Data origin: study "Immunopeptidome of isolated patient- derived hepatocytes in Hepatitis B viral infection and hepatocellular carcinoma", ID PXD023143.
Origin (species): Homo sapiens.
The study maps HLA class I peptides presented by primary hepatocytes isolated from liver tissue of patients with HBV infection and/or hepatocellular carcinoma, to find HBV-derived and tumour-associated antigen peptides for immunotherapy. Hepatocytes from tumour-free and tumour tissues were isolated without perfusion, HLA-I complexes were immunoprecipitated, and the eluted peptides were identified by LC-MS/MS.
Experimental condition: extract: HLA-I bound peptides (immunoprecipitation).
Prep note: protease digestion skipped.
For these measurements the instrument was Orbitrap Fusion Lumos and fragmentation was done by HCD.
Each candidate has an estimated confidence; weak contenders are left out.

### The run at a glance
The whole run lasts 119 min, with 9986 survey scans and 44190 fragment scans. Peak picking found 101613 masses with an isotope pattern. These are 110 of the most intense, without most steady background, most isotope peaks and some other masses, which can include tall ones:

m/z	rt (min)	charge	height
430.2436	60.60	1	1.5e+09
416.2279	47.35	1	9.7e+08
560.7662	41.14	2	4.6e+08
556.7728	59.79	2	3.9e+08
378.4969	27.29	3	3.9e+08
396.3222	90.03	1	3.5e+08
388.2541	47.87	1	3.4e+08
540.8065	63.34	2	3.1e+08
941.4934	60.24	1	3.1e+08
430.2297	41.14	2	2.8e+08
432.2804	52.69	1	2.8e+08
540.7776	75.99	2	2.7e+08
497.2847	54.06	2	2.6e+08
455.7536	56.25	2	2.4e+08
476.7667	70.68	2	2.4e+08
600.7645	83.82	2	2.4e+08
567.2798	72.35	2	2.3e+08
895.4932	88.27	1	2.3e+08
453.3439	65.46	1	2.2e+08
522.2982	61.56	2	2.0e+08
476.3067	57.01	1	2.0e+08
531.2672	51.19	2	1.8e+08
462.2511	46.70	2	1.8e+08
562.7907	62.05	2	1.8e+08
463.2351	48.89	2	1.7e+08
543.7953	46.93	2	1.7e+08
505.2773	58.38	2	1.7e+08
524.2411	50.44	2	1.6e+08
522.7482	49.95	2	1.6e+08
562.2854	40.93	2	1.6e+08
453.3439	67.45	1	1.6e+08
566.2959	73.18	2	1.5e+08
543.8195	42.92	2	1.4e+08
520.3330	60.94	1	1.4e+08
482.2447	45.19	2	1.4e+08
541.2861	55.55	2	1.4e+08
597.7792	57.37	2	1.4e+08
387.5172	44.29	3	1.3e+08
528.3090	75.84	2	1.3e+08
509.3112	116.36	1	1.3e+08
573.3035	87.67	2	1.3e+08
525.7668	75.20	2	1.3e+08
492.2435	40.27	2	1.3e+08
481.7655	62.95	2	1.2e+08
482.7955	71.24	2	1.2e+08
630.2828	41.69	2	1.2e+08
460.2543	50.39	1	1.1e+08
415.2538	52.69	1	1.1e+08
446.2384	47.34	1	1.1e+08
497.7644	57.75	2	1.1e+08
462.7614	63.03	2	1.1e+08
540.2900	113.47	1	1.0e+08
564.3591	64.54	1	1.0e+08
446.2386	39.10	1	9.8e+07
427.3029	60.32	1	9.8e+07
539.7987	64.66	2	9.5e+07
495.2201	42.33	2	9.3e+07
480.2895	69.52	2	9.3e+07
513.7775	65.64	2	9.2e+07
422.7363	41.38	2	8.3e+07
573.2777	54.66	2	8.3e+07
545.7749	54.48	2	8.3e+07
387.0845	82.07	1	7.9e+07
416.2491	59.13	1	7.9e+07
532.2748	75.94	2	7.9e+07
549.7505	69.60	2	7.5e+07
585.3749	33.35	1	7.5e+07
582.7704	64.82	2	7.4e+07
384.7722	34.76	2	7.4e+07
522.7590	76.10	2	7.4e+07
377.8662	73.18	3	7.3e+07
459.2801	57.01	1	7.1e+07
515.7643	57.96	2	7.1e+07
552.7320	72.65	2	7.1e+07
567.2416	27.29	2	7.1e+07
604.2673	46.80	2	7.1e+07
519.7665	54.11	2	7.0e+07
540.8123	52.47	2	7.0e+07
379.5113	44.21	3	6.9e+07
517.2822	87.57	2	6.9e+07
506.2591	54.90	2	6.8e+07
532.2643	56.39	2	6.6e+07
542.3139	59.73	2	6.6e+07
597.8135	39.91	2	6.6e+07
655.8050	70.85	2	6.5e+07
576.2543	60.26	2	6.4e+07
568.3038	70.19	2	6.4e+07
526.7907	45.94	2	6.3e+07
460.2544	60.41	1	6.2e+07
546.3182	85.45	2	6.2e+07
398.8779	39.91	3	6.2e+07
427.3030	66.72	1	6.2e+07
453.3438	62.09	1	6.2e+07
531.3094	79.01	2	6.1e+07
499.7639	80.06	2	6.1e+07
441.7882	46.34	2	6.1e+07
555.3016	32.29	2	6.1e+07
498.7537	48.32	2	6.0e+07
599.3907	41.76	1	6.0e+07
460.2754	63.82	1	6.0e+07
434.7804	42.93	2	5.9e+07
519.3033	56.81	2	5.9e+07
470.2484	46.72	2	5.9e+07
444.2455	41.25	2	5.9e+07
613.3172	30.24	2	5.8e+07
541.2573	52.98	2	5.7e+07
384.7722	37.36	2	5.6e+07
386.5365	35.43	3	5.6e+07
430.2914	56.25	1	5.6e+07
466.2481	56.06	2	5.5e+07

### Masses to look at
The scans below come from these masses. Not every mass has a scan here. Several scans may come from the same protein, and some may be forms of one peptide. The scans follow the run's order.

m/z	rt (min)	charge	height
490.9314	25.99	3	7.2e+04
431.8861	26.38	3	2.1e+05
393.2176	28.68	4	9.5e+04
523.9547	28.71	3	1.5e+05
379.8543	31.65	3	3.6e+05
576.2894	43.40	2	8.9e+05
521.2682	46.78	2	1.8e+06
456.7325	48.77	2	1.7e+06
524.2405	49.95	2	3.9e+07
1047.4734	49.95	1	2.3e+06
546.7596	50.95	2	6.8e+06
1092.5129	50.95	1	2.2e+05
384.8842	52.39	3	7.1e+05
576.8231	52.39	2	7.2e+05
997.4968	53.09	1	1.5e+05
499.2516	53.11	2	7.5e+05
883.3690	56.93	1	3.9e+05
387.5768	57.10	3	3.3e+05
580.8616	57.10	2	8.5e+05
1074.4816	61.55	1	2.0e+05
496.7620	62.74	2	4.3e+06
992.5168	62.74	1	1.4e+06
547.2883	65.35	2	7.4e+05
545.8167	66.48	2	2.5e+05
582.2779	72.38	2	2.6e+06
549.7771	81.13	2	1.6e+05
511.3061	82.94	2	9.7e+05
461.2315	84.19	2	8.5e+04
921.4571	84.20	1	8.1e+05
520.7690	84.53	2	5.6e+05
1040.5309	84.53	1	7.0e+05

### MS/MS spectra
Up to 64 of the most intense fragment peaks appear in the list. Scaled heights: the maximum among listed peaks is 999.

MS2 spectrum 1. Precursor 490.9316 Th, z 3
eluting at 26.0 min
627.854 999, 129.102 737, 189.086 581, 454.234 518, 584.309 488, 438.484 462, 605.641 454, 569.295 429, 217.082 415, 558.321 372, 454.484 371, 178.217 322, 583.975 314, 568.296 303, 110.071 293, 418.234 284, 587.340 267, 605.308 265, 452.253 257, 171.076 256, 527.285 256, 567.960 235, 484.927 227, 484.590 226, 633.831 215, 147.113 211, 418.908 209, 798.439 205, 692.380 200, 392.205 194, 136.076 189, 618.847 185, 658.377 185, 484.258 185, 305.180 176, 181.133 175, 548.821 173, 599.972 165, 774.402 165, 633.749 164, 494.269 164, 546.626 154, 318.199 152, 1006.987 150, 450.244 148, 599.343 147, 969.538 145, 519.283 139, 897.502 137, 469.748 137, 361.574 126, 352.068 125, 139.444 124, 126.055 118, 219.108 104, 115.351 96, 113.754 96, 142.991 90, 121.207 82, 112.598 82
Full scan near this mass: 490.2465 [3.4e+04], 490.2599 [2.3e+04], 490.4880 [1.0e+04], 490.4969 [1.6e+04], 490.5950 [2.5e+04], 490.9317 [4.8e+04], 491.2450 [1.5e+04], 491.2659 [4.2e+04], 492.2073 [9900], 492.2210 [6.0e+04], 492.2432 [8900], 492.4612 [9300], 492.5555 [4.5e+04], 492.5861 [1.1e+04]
Marked peaks: 147.113 -> y1 +K | 305.180 -> y3 +SA | 569.295 -> y5 +YT | 798.439 -> y7 +TK | 897.502 -> y8 +V | 548.821 -> y10²⁺ +KA | 599.343 -> y11²⁺ +T | 627.854 -> y12²⁺ +G | 418.908 -> y12³⁺ | 692.380 -> y13²⁺ +E | 217.082 -> b2 +SE | 774.402 -> b8 | 129.102 -> y1-H2O | 618.847 -> y12-H2O²⁺ | 189.086 -> a2 | 484.927 -> p-H2O³⁺ | 136.076 -> imm. Y
Peptide: SEGTKAVTKYTSAK
Chance of being right: 99%
Other candidates: none
From: Histone H2B type 1-K (H2BC12, O60814) (or a close relative)

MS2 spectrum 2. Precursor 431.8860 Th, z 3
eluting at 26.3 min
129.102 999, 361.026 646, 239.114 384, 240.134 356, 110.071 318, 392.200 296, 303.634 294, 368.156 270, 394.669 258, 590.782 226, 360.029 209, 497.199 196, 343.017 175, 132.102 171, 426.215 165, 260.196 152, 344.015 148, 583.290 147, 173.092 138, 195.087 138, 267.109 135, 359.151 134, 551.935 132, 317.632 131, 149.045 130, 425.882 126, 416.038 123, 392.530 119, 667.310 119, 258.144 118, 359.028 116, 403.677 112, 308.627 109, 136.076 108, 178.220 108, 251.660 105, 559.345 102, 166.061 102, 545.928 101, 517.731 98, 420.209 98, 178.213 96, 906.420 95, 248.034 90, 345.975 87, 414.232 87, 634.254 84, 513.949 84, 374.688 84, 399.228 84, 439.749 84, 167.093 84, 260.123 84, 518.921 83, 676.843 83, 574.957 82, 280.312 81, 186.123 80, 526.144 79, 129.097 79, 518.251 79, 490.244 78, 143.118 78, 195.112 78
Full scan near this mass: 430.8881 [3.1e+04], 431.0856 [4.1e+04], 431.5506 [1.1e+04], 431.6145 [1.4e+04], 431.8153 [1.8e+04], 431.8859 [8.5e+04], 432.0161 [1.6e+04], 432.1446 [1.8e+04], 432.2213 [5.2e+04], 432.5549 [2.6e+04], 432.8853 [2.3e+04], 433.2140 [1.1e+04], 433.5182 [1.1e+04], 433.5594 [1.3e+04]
Marked peaks: 132.102 -> y1 +I | 260.196 -> y2 +K | 559.345 -> y5 +AVE | 399.228 -> y7²⁺ +HT | 239.114 -> b2 +TH | 368.156 -> b3 +E | 497.199 -> b4 +E | 634.254 -> b5 +H | 317.632 -> b5²⁺ | 403.677 -> b7²⁺ +TA | 517.731 -> b9²⁺ +VE | 308.627 -> b5-H2O²⁺ | 359.151 -> b6-H2O²⁺ | 394.669 -> b7-H2O²⁺ | 425.882 -> p-H2O³⁺ | 426.215 -> p-NH3³⁺ | 110.071 -> imm. H
Peptide: THEEHTAVEKI
Chance of being right: 99%
Other candidates: none
From: Beta-chimaerin (CHN2, P52757)

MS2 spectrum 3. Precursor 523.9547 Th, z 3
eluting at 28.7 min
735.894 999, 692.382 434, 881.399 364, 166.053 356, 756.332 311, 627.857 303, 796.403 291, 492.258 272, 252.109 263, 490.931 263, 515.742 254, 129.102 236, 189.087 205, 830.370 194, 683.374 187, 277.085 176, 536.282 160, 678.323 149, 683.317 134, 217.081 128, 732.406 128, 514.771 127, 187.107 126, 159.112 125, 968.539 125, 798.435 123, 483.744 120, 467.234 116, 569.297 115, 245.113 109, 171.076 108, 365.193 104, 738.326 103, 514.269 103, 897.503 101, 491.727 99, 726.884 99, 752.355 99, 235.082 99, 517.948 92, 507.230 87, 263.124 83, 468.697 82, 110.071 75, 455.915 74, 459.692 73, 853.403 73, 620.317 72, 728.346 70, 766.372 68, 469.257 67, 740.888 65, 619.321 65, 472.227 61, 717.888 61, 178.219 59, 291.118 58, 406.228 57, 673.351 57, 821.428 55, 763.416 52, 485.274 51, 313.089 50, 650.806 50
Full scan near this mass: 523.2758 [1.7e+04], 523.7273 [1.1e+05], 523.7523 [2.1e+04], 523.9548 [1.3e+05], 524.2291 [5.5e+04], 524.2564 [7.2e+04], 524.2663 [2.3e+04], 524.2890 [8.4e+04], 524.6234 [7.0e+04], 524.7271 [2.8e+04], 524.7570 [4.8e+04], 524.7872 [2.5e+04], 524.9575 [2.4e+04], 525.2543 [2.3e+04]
Against scan 1, this peptide measures about 99.07 Da heavier. Recurring here: that scan's y5, y7, y8, y12²⁺ and y13²⁺.
Marked peaks: 406.228 -> y4 | 569.297 -> y5 +Y | 798.435 -> y7 +TK | 897.503 -> y8 +V | 968.539 -> y9 +A | 627.857 -> y12²⁺ +GTK | 692.382 -> y13²⁺ +E | 735.894 -> y14²⁺ +S | 490.931 -> y14³⁺ | 187.107 -> b2 +VS | 673.351 -> b7 | 129.102 -> y1-H2O | 683.374 -> y13-H2O²⁺ | 726.884 -> y14-H2O²⁺ | 159.112 -> a2 | 517.948 -> p-H2O³⁺
Peptide: VSEGTKAVTKYTSAK
Chance of being right: 99%
Other candidates: none
From: Histone H2B type 1-K (H2BC12, O60814) (or a close relative)

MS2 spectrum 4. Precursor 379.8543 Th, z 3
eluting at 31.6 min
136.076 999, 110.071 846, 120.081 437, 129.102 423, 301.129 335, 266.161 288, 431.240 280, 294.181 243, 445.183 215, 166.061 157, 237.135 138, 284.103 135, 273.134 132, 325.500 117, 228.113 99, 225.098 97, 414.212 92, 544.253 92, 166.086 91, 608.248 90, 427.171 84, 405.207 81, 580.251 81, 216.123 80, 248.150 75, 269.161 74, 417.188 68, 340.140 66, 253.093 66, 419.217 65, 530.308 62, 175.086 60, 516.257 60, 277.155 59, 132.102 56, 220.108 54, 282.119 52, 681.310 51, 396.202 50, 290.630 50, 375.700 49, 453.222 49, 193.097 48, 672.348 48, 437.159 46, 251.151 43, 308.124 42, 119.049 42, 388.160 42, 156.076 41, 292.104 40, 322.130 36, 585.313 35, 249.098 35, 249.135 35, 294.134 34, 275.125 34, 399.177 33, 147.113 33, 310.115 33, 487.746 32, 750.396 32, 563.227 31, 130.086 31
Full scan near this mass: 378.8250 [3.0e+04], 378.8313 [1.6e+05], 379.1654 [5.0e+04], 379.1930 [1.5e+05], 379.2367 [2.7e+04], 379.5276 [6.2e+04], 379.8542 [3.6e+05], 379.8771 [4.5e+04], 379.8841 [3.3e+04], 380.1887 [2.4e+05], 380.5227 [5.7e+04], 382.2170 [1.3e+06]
Marked peaks: 166.086 -> y1 +F | 294.181 -> y2 +K | 431.240 -> y3 +H | 216.123 -> y3²⁺ | 530.308 -> y4 +V | 750.396 -> y6 +GY | 375.700 -> y6²⁺ | 419.217 -> y7²⁺ +S | 487.746 -> y8²⁺ +H | 325.500 -> y8³⁺ | 301.129 -> b2 +YH | 388.160 -> b3 +S | 445.183 -> b4 +G | 608.248 -> b5 +Y | 277.155 -> y2-NH3 | 414.212 -> y3-NH3 | 427.171 -> b4-H2O | 273.134 -> a2 | 417.188 -> a4 | 580.251 -> a5 | 225.098 -> int. HS | 237.135 -> int. VH | 266.161 -> int. HK | 282.119 -> int. HSG | 308.124 -> int. SGY | 110.071 -> imm. H | 120.081 -> imm. F | 136.076 -> imm. Y
Peptide: YHSGYVHKF
Chance of being right: 99%
Other candidates: none
From: Probable helicase senataxin (SETX, Q7Z333)

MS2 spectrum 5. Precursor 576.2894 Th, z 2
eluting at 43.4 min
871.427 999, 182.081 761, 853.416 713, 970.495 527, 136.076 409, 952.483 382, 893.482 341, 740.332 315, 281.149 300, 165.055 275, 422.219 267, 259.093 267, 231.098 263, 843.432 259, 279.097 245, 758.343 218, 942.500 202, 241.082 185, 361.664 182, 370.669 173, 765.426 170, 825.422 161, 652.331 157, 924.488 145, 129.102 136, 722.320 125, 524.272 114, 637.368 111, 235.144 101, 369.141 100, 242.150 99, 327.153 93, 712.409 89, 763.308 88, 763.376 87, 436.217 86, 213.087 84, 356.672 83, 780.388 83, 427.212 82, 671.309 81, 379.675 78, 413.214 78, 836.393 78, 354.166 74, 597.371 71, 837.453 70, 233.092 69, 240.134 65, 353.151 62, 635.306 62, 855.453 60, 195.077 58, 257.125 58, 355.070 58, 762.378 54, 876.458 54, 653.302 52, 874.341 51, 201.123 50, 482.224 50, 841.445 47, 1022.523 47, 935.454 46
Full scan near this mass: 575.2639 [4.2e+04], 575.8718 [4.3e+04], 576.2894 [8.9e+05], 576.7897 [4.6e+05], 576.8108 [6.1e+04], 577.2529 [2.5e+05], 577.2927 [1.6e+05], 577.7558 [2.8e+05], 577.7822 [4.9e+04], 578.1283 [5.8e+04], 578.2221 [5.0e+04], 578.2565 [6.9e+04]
Marked peaks: 182.081 -> y1 +Y | 281.149 -> y2 +V | 637.368 -> y5 +RSL | 765.426 -> y6 +Q | 893.482 -> y7 +Q | 1022.523 -> y8 +E | 259.093 -> b2 +EE | 671.309 -> b5 +QQR | 758.343 -> b6 +S | 379.675 -> b6²⁺ | 871.427 -> b7 +L | 436.217 -> b7²⁺ | 970.495 -> b8 +V | 876.458 -> y7-NH3 | 241.082 -> b2-H2O | 369.141 -> b3-H2O | 653.302 -> b5-H2O | 327.153 -> b5-H2O²⁺ | 740.332 -> b6-H2O | 370.669 -> b6-H2O²⁺ | 853.416 -> b7-H2O | 427.212 -> b7-H2O²⁺ | 952.483 -> b8-H2O | 231.098 -> a2 | 843.432 -> a7 | 942.500 -> a8 | 201.123 -> int. SL | 257.125 -> int. QQ | 136.076 -> imm. Y
Peptide: EEQQRSLVY
Chance of being right: 99%
Other candidates: none
From: Serum paraoxonase/lactonase 3 (PON3, Q15166)

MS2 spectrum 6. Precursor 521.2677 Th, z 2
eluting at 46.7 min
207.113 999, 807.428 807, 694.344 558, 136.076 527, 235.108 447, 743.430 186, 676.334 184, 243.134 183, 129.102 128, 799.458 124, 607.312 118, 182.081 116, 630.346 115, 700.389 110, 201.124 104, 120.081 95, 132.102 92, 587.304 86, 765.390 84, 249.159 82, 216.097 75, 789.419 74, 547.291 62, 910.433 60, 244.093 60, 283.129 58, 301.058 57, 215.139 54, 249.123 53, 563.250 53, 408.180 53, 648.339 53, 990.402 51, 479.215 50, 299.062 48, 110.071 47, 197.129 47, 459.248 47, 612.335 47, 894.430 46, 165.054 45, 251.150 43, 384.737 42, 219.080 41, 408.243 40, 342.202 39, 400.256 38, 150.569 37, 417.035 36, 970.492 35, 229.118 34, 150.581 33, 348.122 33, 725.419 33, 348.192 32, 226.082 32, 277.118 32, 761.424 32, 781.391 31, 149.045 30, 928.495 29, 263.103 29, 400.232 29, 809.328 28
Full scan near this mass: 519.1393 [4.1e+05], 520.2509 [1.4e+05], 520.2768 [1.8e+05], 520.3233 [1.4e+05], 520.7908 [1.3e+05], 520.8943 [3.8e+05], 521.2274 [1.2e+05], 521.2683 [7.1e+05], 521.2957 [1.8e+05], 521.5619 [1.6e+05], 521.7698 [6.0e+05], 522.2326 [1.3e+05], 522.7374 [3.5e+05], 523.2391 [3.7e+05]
Marked peaks: 132.102 -> y1 +I | 408.180 -> y3 +M[Oxidation]E | 479.215 -> y4 +A | 607.312 -> y5 +K | 694.344 -> y6 +S | 807.428 -> y7 +L | 970.492 -> y8 +Y | 235.108 -> b2 +AY | 348.192 -> b3 +L | 781.391 -> b7 | 910.433 -> b8 +E | 243.134 -> y2-H2O | 630.346 -> y6-CH4SO | 676.334 -> y6-H2O | 743.430 -> y7-CH4SO | 789.419 -> y7-H2O | 207.113 -> a2 | 201.124 -> int. LS | 219.080 -> int. AM[Oxidation] | 348.122 -> int. AM[Oxidation]E | 400.256 -> int. LSKA | 136.076 -> imm. Y
Peptide: AYLSKAM[Oxidation]EI
Chance of being right: 99%
Other candidates: none
From: Serine/threonine-protein kinase RIO1 (RIOK1, Q9BRS2)

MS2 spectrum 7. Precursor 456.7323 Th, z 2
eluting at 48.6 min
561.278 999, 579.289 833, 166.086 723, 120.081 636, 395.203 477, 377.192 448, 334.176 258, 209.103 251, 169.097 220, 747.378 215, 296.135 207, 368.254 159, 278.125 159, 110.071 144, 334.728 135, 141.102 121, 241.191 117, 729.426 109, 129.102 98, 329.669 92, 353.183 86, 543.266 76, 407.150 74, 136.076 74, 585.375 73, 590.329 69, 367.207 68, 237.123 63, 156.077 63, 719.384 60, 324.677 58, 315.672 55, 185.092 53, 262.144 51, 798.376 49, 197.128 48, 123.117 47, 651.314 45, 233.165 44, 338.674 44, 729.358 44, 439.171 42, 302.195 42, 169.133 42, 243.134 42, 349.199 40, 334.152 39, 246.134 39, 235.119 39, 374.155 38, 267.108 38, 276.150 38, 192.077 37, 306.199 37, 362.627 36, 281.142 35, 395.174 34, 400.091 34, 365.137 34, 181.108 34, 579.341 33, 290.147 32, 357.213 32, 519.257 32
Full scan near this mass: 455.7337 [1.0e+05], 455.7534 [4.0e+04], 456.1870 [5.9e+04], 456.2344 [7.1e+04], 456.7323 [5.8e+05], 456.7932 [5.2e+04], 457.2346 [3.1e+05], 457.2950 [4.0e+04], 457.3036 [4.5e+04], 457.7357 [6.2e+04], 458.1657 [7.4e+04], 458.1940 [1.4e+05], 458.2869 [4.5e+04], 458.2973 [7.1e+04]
Marked peaks: 166.086 -> y1 +F | 237.123 -> y2 +A | 334.176 -> y3 +P | 209.103 -> b2 +AH | 296.135 -> b3 +S | 395.203 -> b4 +V | 579.289 -> b6 +PS | 290.147 -> b6²⁺ | 338.674 -> b7²⁺ +P | 747.378 -> b8 +A | 278.125 -> b3-H2O | 377.192 -> b4-H2O | 561.278 -> b6-H2O | 281.142 -> b6-H2O²⁺ | 329.669 -> b7-H2O²⁺ | 181.108 -> a2 | 367.207 -> a4 | 719.384 -> a8 | 141.102 -> int. PA-CO | 169.097 -> int. PA | 169.133 -> int. VP-CO | 185.092 -> int. PS | 197.128 -> int. VP | 353.183 -> int. PSPA | 110.071 -> imm. H | 120.081 -> imm. F
Peptide: AHSVPSPAF
Chance of being right: 99%
Other candidates: none
From: E3 ubiquitin-protein ligase makorin-2 (MKRN2, Q9H000)

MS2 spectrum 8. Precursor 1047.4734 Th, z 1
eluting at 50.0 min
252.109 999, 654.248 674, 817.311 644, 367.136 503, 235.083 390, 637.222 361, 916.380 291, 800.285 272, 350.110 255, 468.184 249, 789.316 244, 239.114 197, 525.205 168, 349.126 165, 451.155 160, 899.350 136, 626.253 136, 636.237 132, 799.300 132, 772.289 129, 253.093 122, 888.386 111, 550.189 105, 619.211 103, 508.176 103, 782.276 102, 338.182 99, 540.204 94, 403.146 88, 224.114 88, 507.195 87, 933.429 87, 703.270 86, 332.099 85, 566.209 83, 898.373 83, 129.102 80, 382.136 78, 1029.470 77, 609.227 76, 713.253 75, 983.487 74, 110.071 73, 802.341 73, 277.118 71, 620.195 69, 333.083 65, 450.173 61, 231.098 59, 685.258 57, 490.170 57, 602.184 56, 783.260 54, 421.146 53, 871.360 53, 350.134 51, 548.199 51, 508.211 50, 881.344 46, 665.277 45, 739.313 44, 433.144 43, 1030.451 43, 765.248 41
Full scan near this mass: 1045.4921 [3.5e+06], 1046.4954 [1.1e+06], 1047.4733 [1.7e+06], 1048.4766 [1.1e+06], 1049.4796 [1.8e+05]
Marked peaks: 933.429 -> y8 | 252.109 -> b2 +NH | 367.136 -> b3 +D | 468.184 -> b4 +T | 525.205 -> b5 +G | 654.248 -> b6 +E | 817.311 -> b7 +Y | 916.380 -> b8 +V | 450.173 -> b4-H2O | 451.155 -> b4-NH3 | 507.195 -> b5-H2O | 508.176 -> b5-NH3 | 636.237 -> b6-H2O | 637.222 -> b6-NH3 | 799.300 -> b7-H2O | 800.285 -> b7-NH3 | 898.373 -> b8-H2O | 899.350 -> b8-NH3 | 224.114 -> a2 | 626.253 -> a6 | 789.316 -> a7 | 888.386 -> a8 | 1029.470 -> p-H2O | 1030.451 -> p-NH3 | 253.093 -> int. HD | 350.134 -> int. GEY | 403.146 -> int. DTGE | 110.071 -> imm. H
Peptide: NHDTGEYVL
Chance of being right: 99%
Other candidates: none
From: ELL-associated factor 1 (EAF1, Q96JC9)

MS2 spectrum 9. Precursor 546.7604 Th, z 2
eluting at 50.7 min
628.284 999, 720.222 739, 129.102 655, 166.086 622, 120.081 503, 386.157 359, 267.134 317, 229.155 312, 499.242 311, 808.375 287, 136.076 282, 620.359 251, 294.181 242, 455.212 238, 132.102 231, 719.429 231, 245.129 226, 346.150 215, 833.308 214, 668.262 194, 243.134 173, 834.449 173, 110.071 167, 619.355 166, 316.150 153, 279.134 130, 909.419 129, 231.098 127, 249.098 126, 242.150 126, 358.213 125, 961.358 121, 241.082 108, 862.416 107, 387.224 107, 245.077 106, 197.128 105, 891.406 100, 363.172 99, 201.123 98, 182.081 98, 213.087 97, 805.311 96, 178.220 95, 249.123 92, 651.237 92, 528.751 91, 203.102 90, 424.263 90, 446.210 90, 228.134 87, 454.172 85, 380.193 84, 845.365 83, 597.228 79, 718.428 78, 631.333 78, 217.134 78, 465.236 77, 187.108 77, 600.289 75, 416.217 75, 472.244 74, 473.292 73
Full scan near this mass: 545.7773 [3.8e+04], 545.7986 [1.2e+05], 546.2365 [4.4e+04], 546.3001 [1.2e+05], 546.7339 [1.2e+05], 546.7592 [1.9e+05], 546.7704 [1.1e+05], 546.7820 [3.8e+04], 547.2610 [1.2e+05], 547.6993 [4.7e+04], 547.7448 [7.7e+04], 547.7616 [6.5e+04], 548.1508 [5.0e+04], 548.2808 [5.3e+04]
Marked peaks: 166.086 -> y1 +F | 267.134 -> y2 +T | 465.236 -> y4 +PT | 249.098 -> b2 +[Gln->pyro-Glu]-QH | 386.157 -> b3 +H | 499.242 -> b4 +L | 628.284 -> b5 +E | 363.172 -> b6²⁺ +P | 249.123 -> y2-H2O | 808.375 -> b7-H2O | 909.419 -> b8-H2O | 455.212 -> b8-H2O²⁺ | 600.289 -> a5 | 380.193 -> int. HLE | 110.071 -> imm. H | 120.081 -> imm. F
Peptide: [Gln->pyro-Glu]-QHHLEPTTF
Chance of being right: 99%
Other candidates: none
From: Ral GTPase-activating protein subunit alpha-1 (RALGAPA1, Q6GYQ0)

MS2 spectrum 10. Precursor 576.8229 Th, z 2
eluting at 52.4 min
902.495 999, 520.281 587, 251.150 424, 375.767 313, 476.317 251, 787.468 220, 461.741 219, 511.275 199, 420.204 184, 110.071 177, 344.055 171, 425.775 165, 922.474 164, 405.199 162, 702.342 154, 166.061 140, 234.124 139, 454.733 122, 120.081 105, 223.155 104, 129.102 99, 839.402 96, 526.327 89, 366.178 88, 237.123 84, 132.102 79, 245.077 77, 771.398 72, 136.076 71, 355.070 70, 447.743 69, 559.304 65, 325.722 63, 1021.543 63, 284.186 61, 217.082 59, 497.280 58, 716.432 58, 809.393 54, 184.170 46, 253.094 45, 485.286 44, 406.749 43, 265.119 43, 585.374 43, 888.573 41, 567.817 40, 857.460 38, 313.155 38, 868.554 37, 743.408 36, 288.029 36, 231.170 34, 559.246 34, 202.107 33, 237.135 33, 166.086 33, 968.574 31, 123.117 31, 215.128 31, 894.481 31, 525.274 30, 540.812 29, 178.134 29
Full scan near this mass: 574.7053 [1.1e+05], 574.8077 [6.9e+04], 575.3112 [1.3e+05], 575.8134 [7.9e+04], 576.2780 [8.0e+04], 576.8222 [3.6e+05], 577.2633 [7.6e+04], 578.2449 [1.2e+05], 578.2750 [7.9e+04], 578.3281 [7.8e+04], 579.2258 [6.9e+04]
Marked peaks: 132.102 -> y1 +L | 231.170 -> y2 +V | 716.432 -> y6 | 787.468 -> y7 +A | 902.495 -> y8 +D | 520.281 -> y9²⁺ +H | 251.150 -> b2 +LH | 366.178 -> b3 +D | 809.393 -> b7 | 405.199 -> b7²⁺ | 922.474 -> b8 +L | 461.741 -> b8²⁺ | 1021.543 -> b9 +V | 511.275 -> b9²⁺ | 223.155 -> a2 | 894.481 -> a8 | 567.817 -> p-H2O²⁺ | 253.094 -> int. HD | 110.071 -> imm. H
Peptide: LHDATRDLVL
Chance of being right: 99%
Other candidates: none
From: Guanylate cyclase soluble subunit beta-1 (GUCY1B1, Q02153)

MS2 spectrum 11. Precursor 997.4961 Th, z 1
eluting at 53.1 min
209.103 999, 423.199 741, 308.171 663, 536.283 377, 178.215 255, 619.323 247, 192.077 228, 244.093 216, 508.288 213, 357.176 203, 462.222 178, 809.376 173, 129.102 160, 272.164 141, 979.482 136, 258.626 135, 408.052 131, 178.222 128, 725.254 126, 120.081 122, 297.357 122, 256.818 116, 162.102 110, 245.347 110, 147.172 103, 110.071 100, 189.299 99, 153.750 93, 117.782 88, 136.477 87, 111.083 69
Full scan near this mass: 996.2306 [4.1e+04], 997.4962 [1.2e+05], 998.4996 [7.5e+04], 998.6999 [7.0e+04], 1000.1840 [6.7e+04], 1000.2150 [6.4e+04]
Marked peaks: 462.222 -> y5 | 209.103 -> b2 +AH | 308.171 -> b3 +V | 423.199 -> b4 +D | 536.283 -> b5 +L | 809.376 -> b8 +TGD | 619.323 -> b6-H2O | 508.288 -> a5 | 979.482 -> p-H2O | 110.071 -> imm. H
Peptide: AHVDLTGDGL
Chance of being right: 99%
Other candidates: none
From: KICSTOR complex protein kaptin (KPTN, Q9Y664)

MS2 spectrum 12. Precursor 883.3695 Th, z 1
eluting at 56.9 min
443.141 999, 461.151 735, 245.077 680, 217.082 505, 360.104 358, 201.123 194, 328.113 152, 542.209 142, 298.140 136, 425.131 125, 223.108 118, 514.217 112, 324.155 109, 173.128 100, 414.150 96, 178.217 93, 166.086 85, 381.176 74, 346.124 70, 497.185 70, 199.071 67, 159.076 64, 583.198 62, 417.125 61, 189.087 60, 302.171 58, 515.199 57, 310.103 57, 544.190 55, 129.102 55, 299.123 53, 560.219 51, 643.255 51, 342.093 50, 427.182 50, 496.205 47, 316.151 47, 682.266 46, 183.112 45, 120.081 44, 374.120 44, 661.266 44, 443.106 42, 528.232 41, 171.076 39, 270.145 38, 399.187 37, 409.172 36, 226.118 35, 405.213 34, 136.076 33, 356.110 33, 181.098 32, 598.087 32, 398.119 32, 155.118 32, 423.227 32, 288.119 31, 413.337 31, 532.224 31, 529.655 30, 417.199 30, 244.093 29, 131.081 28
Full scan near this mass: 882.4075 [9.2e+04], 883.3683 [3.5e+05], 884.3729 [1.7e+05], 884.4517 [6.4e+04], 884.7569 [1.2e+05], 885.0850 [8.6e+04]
Marked peaks: 166.086 -> y1 +F | 223.108 -> y2 +G | 324.155 -> y3 +T | 423.227 -> y4 +V | 245.077 -> b2 +DE | 360.104 -> b3 +D | 461.151 -> b4 +T | 560.219 -> b5 +V | 661.266 -> b6 +T | 405.213 -> y4-H2O | 443.141 -> b4-H2O | 542.209 -> b5-H2O | 643.255 -> b6-H2O | 217.082 -> a2 | 532.224 -> a5 | 131.081 -> int. TG-CO | 159.076 -> int. TG | 173.128 -> int. TV-CO | 183.112 -> int. TV-H2O | 201.123 -> int. TV | 298.140 -> int. DTV-H2O | 302.171 -> int. TVT | 316.151 -> int. DTV | 328.113 -> int. EDT-H2O | 346.124 -> int. EDT | 417.199 -> int. DTVT | 120.081 -> imm. F
Peptide: DEDTVTGF
Chance of being right: 99%
Other candidates: none
From: V-type proton ATPase subunit F (ATP6V1F, Q16864)

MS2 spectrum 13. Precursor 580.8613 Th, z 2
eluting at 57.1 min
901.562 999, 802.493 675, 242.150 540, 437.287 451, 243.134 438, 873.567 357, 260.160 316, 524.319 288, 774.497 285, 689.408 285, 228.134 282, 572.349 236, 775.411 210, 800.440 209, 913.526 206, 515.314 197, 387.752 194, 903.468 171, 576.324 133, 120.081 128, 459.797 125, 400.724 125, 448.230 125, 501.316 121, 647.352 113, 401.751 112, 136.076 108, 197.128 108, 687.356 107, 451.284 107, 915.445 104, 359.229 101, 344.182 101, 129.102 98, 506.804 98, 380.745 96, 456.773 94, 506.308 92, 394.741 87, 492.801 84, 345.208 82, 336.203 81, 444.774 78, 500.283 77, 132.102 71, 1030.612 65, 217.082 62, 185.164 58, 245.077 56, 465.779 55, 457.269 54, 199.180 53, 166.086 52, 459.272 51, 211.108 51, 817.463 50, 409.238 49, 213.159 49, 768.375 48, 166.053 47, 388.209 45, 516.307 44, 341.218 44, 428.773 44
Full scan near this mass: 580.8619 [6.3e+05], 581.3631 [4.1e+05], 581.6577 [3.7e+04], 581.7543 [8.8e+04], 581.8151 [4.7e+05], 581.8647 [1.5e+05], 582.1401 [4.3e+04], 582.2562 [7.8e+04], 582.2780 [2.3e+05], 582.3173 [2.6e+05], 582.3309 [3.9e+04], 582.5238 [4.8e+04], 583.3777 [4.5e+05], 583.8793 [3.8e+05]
Marked peaks: 132.102 -> y1 +I | 260.160 -> y2 +Q | 359.229 -> y3 +V | 448.230 -> b3 +RYQ | 576.324 -> b4 +K | 689.408 -> b5 +L | 345.208 -> b5²⁺ | 802.493 -> b6 +I | 401.751 -> b6²⁺ | 901.562 -> b7 +V | 451.284 -> b7²⁺ | 515.314 -> b8²⁺ +Q | 242.150 -> y2-H2O | 243.134 -> y2-NH3 | 341.218 -> y3-H2O | 336.203 -> b5-H2O²⁺ | 506.308 -> b8-H2O²⁺ | 506.804 -> b8-NH3²⁺ | 774.497 -> a6 | 873.567 -> a7 | 572.349 -> p-NH3²⁺ | 185.164 -> int. IV-CO | 213.159 -> int. IV | 228.134 -> int. VQ | 136.076 -> imm. Y
Peptide: RYQKLIVQI
Chance of being right: 99%
Other candidates: none
From: Beta-chimaerin (CHN2, P52757)
Further peaks fit a co-eluting peptide: TRLEFQQQL (2+), giving 500.283 -> b4 | 647.352 -> b5 | 775.411 -> b6 | 903.468 -> b7

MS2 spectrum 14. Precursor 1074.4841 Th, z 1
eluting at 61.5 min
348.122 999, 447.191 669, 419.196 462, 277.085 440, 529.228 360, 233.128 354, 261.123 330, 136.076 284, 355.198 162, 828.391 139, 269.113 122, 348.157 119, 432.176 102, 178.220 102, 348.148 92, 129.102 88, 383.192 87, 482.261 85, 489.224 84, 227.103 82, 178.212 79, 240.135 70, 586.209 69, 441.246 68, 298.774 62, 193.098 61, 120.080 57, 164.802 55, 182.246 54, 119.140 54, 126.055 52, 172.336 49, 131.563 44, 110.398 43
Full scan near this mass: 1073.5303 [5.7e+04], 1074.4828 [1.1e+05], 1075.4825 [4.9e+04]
Marked peaks: 269.113 -> y2 +SY | 432.176 -> y3 +Y | 529.228 -> y4 +P | 277.085 -> b2 +M[Oxidation]E | 348.122 -> b3 +A | 447.191 -> b4 +V | 383.192 -> b4-CH4SO | 482.261 -> b5-CH4SO | 419.196 -> a4 | 233.128 -> int. PY-CO | 261.123 -> int. PY | 348.157 -> int. PYS | 136.076 -> imm. Y
Peptide: M[Oxidation]EAVVPYSY
Chance of being right: 99%
Other candidates: none
From: Netrin-3 (NTN3, O00634)

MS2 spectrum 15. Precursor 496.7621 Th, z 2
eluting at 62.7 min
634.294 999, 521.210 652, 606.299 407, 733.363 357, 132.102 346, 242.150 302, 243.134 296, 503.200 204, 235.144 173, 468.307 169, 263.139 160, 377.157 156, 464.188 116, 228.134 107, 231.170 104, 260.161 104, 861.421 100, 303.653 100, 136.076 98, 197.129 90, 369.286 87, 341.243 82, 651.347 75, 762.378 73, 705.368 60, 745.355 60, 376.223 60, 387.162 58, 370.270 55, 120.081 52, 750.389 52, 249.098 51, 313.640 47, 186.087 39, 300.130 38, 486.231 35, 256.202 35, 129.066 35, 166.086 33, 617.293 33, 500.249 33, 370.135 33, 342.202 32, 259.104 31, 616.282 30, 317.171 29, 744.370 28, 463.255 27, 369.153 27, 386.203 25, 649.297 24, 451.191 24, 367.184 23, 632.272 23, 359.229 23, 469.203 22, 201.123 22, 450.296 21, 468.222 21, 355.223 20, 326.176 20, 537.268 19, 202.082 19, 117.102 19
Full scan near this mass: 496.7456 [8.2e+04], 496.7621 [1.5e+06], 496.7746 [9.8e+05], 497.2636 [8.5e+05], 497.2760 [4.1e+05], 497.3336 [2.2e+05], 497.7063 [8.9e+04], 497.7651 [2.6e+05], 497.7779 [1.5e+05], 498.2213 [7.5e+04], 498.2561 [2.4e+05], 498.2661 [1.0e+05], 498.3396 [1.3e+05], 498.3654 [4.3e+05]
Marked peaks: 132.102 -> y1 +L | 260.161 -> y2 +Q | 359.229 -> y3 +V | 249.098 -> b2 +[Gln->pyro-Glu]-QH | 377.157 -> b3 +Q | 464.188 -> b4 +S | 521.210 -> b5 +G | 634.294 -> b6 +I | 733.363 -> b7 +V | 367.184 -> b7²⁺ | 861.421 -> b8 +Q | 242.150 -> y2-H2O | 243.134 -> y2-NH3 | 342.202 -> y3-NH3 | 503.200 -> b5-H2O | 616.282 -> b6-H2O | 606.299 -> a6 | 705.368 -> a7 | 228.134 -> int. VQ | 386.203 -> int. QSGI
Peptide: [Gln->pyro-Glu]-QHQSGIVQL
Chance of being right: 99%
Other candidates: none
From: Angio-associated migratory cell protein (AAMP, Q13685)

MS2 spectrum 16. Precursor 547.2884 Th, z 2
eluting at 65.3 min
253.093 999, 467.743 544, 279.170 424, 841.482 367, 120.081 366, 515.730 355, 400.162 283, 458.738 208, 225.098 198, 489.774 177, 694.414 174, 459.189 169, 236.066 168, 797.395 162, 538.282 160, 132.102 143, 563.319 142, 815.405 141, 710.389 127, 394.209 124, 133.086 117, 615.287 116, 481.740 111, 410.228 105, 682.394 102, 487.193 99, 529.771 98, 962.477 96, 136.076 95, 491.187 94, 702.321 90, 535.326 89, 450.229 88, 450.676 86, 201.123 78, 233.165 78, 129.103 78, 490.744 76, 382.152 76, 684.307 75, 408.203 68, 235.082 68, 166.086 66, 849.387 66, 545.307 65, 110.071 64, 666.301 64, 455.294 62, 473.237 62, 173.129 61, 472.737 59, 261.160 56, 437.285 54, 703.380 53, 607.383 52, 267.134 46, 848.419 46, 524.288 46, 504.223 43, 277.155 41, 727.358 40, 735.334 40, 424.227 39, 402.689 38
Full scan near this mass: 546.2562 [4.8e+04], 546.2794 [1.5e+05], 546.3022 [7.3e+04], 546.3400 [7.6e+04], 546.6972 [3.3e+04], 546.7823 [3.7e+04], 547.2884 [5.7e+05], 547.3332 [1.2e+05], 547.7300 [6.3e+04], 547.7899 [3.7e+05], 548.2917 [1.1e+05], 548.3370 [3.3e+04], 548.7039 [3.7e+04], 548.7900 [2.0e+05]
Marked peaks: 132.102 -> y1 +L | 279.170 -> y2 +F | 607.383 -> y5 +KSL | 694.414 -> y6 +S | 841.482 -> y7 +F | 489.774 -> y8²⁺ +H | 253.093 -> b2 +DH | 400.162 -> b3 +F | 487.193 -> b4 +S | 615.287 -> b5 +K | 702.321 -> b6 +S | 815.405 -> b7 +L | 408.203 -> b7²⁺ | 962.477 -> b8 +F | 481.740 -> b8²⁺ | 261.160 -> y2-H2O | 235.082 -> b2-H2O | 382.152 -> b3-H2O | 684.307 -> b6-H2O | 797.395 -> b7-H2O | 472.737 -> b8-H2O²⁺ | 225.098 -> a2 | 538.282 -> p-H2O²⁺ | 173.129 -> int. SL-CO | 201.123 -> int. SL | 110.071 -> imm. H | 120.081 -> imm. F | 473.237 -> b8-H2O²⁺ isotope
Peptide: DHFSKSLFL
Chance of being right: 99%
Other candidates: none
From: Peroxisomal acyl-coenzyme A oxidase 3 (ACOX3, O15254)

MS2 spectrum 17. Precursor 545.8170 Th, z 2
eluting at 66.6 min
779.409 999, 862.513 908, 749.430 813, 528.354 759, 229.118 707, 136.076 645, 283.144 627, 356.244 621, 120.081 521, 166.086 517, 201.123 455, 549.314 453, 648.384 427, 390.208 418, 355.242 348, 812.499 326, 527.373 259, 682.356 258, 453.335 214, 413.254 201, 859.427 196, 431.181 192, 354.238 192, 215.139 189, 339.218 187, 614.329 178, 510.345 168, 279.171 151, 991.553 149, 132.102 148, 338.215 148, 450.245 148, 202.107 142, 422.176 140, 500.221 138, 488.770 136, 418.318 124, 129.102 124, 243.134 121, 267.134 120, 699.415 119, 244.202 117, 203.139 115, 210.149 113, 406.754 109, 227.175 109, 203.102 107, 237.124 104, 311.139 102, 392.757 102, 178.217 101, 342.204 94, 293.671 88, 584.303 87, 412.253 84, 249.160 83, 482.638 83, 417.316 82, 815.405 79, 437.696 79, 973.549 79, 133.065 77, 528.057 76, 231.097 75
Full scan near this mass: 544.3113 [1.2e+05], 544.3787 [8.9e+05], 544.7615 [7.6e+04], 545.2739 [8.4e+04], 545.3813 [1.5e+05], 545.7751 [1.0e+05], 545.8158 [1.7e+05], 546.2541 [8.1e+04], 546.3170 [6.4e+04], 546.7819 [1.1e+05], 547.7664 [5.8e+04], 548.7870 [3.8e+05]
Marked peaks: 166.086 -> y1 +F | 450.245 -> y3 +QR | 549.314 -> y4 +V | 648.384 -> y5 +V | 749.430 -> y6 +T | 862.513 -> y7 +L | 991.553 -> y8 +E | 229.118 -> b2 +VE | 342.204 -> b3 +L | 973.549 -> y8-H2O | 201.123 -> a2 | 120.081 -> imm. F
Peptide: VELTVVQRF
Chance of being right: 99%
Other candidates: none
From: Peroxisomal acyl-coenzyme A oxidase 3 (ACOX3, O15254)

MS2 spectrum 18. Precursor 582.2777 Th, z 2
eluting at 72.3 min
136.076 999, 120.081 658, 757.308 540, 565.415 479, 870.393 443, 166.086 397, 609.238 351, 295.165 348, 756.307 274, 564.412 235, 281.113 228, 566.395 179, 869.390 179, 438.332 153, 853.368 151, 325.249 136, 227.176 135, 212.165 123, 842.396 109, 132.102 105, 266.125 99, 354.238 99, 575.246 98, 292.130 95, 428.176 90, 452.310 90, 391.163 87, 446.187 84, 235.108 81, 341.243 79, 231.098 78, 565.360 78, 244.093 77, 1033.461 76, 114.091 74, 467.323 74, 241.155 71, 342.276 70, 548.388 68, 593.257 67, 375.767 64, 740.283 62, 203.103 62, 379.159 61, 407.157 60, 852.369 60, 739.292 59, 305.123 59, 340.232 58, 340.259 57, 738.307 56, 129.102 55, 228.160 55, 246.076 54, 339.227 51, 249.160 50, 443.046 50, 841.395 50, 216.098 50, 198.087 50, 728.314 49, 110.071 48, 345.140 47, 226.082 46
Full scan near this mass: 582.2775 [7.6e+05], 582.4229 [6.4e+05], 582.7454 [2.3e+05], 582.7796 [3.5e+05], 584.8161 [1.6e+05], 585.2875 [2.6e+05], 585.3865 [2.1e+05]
Marked peaks: 132.102 -> y1 +L | 295.165 -> y2 +Y | 266.125 -> b2 +HQ | 609.238 -> b5 +DNN | 305.123 -> b5²⁺ | 756.307 -> b6 +F | 869.390 -> b7 +L | 114.091 -> y1-H2O | 852.369 -> b7-NH3 | 728.314 -> a6 | 841.395 -> a7 | 110.071 -> imm. H | 120.081 -> imm. F | 136.076 -> imm. Y
Peptide: HQDNNFLYL
Chance of being right: 98%
Other candidates: none
From: Xaa-Pro aminopeptidase 3 (XPNPEP3, Q9NQH7)

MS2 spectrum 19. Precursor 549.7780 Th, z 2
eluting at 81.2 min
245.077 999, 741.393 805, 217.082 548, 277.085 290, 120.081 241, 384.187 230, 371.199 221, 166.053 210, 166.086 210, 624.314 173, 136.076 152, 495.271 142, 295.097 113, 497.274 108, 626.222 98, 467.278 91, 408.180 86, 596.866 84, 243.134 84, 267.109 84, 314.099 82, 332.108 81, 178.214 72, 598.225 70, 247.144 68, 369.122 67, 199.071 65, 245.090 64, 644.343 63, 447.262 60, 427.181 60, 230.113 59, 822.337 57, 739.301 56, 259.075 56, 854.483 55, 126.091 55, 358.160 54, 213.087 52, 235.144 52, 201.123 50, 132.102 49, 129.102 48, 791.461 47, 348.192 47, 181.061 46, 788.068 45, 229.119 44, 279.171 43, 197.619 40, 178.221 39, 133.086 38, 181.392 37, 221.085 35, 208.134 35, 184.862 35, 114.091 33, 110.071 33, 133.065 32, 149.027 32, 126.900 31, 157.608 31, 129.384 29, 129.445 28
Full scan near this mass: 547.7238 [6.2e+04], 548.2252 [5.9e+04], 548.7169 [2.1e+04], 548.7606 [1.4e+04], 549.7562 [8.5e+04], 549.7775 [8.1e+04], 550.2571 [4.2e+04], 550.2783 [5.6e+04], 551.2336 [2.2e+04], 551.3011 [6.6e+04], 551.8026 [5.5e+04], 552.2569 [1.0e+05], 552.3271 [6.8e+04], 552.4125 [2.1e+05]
Marked peaks: 384.187 -> y3 +HEV | 497.274 -> y4 +L | 644.343 -> y5 +F | 741.393 -> y6 +P | 371.199 -> y6²⁺ | 854.483 -> y7 +L | 245.077 -> b2 +DE | 358.160 -> b3 +L | 229.119 -> y2-H2O | 217.082 -> a2 | 243.134 -> int. EL | 267.109 -> int. HE | 495.271 -> int. PFLH | 624.314 -> int. PFLHE | 110.071 -> imm. H | 120.081 -> imm. F
Peptide: DELPFLHEV
Chance of being right: 99%
Other candidates: none
From: Probable helicase senataxin (SETX, Q7Z333)

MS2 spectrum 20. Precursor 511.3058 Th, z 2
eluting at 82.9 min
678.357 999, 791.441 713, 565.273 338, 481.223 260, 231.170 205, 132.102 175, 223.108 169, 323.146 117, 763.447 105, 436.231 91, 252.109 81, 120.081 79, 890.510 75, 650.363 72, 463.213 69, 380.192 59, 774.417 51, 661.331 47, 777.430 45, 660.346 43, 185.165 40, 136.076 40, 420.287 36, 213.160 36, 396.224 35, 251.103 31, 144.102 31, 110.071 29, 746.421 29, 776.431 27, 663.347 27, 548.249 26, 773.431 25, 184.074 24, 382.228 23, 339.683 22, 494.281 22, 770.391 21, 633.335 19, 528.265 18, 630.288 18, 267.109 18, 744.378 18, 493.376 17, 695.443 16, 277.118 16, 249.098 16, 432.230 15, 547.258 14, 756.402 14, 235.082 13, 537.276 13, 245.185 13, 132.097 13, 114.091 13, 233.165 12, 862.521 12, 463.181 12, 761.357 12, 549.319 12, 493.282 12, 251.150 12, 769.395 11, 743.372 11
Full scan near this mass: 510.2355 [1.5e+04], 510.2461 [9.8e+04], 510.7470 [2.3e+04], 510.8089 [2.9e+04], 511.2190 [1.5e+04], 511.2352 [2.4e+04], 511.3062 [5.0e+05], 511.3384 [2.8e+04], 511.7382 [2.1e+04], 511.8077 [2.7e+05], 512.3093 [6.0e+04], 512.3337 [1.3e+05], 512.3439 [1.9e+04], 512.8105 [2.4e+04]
Marked peaks: 132.102 -> y1 +I | 231.170 -> y2 +V | 252.109 -> b2 +NH | 323.146 -> b3 +A | 436.231 -> b4 +L | 565.273 -> b5 +E | 678.357 -> b6 +L | 339.683 -> b6²⁺ | 791.441 -> b7 +L | 396.224 -> b7²⁺ | 890.510 -> b8 +V | 114.091 -> y1-H2O | 213.160 -> y2-H2O | 235.082 -> b2-NH3 | 547.258 -> b5-H2O | 548.249 -> b5-NH3 | 660.346 -> b6-H2O | 661.331 -> b6-NH3 | 773.431 -> b7-H2O | 774.417 -> b7-NH3 | 537.276 -> a5 | 650.363 -> a6 | 763.447 -> a7 | 862.521 -> a8 | 110.071 -> imm. H
Peptide: NHALELLVI
Chance of being right: 99%
Other candidates: none
From: Guanylate cyclase soluble subunit beta-1 (GUCY1B1, Q02153)

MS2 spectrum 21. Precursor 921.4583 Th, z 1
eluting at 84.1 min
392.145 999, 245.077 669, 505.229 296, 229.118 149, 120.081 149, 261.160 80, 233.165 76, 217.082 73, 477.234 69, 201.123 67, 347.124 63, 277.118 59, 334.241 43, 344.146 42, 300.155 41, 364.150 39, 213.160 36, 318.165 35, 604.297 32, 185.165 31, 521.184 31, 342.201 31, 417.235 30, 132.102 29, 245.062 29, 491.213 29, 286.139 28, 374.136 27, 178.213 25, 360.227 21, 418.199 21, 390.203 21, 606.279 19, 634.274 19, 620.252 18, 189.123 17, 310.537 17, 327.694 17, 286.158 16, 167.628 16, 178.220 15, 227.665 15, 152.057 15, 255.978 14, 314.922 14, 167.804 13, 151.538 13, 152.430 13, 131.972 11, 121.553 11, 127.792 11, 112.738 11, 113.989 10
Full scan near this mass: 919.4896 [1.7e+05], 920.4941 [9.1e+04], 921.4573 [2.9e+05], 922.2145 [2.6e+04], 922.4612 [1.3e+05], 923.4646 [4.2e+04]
Marked peaks: 132.102 -> y1 +L | 189.123 -> y2 +G | 318.165 -> y3 +E | 417.235 -> y4 +V | 245.077 -> b2 +DE | 392.145 -> b3 +F | 505.229 -> b4 +I | 604.297 -> b5 +V | 300.155 -> y3-H2O | 217.082 -> a2 | 364.150 -> a3 | 477.234 -> a4 | 185.165 -> int. IV-CO | 201.123 -> int. VE-CO | 213.160 -> int. IV | 229.118 -> int. VE | 233.165 -> int. FI-CO | 261.160 -> int. FI | 277.118 -> int. EF | 286.139 -> int. VEG | 342.201 -> int. IVE | 360.227 -> int. FIV | 390.203 -> int. EFI | 120.081 -> imm. F
Peptide: DEFIVEGL
Chance of being right: 99%
Other candidates: none
From: Ras association domain-containing protein 2 (RASSF2, P50749)

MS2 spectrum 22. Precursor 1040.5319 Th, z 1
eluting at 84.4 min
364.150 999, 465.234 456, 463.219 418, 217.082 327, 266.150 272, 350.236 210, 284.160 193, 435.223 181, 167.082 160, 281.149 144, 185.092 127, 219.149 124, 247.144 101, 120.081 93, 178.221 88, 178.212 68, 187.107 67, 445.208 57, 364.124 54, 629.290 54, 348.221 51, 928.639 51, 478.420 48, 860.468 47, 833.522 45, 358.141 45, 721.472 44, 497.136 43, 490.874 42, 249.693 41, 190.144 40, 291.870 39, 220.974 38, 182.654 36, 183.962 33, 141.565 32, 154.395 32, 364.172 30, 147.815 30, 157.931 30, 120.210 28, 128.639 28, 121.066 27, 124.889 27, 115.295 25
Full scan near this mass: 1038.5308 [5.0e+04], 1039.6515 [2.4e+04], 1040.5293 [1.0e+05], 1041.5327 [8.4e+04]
Marked peaks: 281.149 -> y2 +VY | 465.234 -> y4 +PS | 217.082 -> b2 +SE | 364.150 -> b3 +F | 463.219 -> b4 +V | 445.208 -> b4-H2O | 435.223 -> a4 | 167.082 -> int. PS-H2O | 185.092 -> int. PS | 187.107 -> int. SV | 219.149 -> int. FV-CO | 247.144 -> int. FV | 266.150 -> int. PSV-H2O | 284.160 -> int. PSV | 120.081 -> imm. F
Peptide: SEFVIPSVY
Chance of being right: 99%
Other candidates: none
From: E3 ubiquitin-protein ligase makorin-2 (MKRN2, Q9H000)

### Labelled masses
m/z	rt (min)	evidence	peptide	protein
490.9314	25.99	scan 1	SEGTKAVTKYTSAK	H2BC12 (or a close relative)
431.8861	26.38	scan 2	THEEHTAVEKI	CHN2
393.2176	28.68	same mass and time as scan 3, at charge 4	VSEGTKAVTKYTSAK	H2BC12 (or a close relative)
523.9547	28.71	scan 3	VSEGTKAVTKYTSAK	H2BC12 (or a close relative)
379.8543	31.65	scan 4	YHSGYVHKF	SETX
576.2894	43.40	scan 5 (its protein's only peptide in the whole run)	EEQQRSLVY	PON3 (rests on one peptide)
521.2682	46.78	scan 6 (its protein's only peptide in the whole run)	AYLSKAM[Oxidation]EI	RIOK1 (rests on one peptide)
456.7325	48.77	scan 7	AHSVPSPAF	MKRN2
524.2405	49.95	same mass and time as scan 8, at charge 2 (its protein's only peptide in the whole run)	NHDTGEYVL	EAF1 (rests on one peptide)
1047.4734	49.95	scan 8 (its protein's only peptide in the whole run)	NHDTGEYVL	EAF1 (rests on one peptide)
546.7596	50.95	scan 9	[Gln->pyro-Glu]-QHHLEPTTF	RALGAPA1
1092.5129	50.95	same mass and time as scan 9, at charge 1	[Gln->pyro-Glu]-QHHLEPTTF	RALGAPA1
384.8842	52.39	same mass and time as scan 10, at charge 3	LHDATRDLVL	GUCY1B1
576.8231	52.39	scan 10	LHDATRDLVL	GUCY1B1
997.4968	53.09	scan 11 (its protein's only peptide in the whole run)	AHVDLTGDGL	KPTN (rests on one peptide)
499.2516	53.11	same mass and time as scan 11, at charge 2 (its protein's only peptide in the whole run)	AHVDLTGDGL	KPTN (rests on one peptide)
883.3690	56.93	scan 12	DEDTVTGF	ATP6V1F
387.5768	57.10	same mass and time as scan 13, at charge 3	RYQKLIVQI	CHN2
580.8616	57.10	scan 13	RYQKLIVQI	CHN2
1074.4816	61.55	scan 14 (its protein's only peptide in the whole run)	M[Oxidation]EAVVPYSY	NTN3 (rests on one peptide)
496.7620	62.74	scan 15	[Gln->pyro-Glu]-QHQSGIVQL	AAMP
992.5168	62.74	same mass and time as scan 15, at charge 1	[Gln->pyro-Glu]-QHQSGIVQL	AAMP
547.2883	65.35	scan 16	DHFSKSLFL	ACOX3
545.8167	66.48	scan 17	VELTVVQRF	ACOX3
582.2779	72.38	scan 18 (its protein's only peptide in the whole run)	HQDNNFLYL	XPNPEP3 (rests on one peptide)
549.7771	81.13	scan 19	DELPFLHEV	SETX
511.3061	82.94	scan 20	NHALELLVI	GUCY1B1
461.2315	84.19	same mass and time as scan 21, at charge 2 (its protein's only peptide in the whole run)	DEFIVEGL	RASSF2 (rests on one peptide)
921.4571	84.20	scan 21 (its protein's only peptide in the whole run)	DEFIVEGL	RASSF2 (rests on one peptide)
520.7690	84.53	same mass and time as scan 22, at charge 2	SEFVIPSVY	MKRN2
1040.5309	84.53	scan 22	SEFVIPSVY	MKRN2

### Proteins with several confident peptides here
- Scans 1 and 3: 2 peptides of Histone H2B type 1-K (H2BC12, O60814). These scans cover residues 112-126 of its 126 residues. Each could also come from a close relative.
- Scans 2 and 13: 2 peptides of Beta-chimaerin (CHN2, P52757). These scans cover residues 183-193 and 451-459 of its 468 residues.
- Scans 4 and 19: 2 peptides of Probable helicase senataxin (SETX, Q7Z333). These scans cover residues 52-60 and 1836-1844 of its 2677 residues.
- Scans 7 and 22: 2 peptides of E3 ubiquitin-protein ligase makorin-2 (MKRN2, Q9H000). These scans cover residues 70-78 and 295-303 of its 416 residues.
- Scans 10 and 20: 2 peptides of Guanylate cyclase soluble subunit beta-1 (GUCY1B1, Q02153). These scans cover residues 6-14 and 345-354 of its 619 residues.
- Scans 16 and 17: 2 peptides of Peroxisomal acyl-coenzyme A oxidase 3 (ACOX3, O15254). These scans cover residues 367-375 and 563-571 of its 700 residues.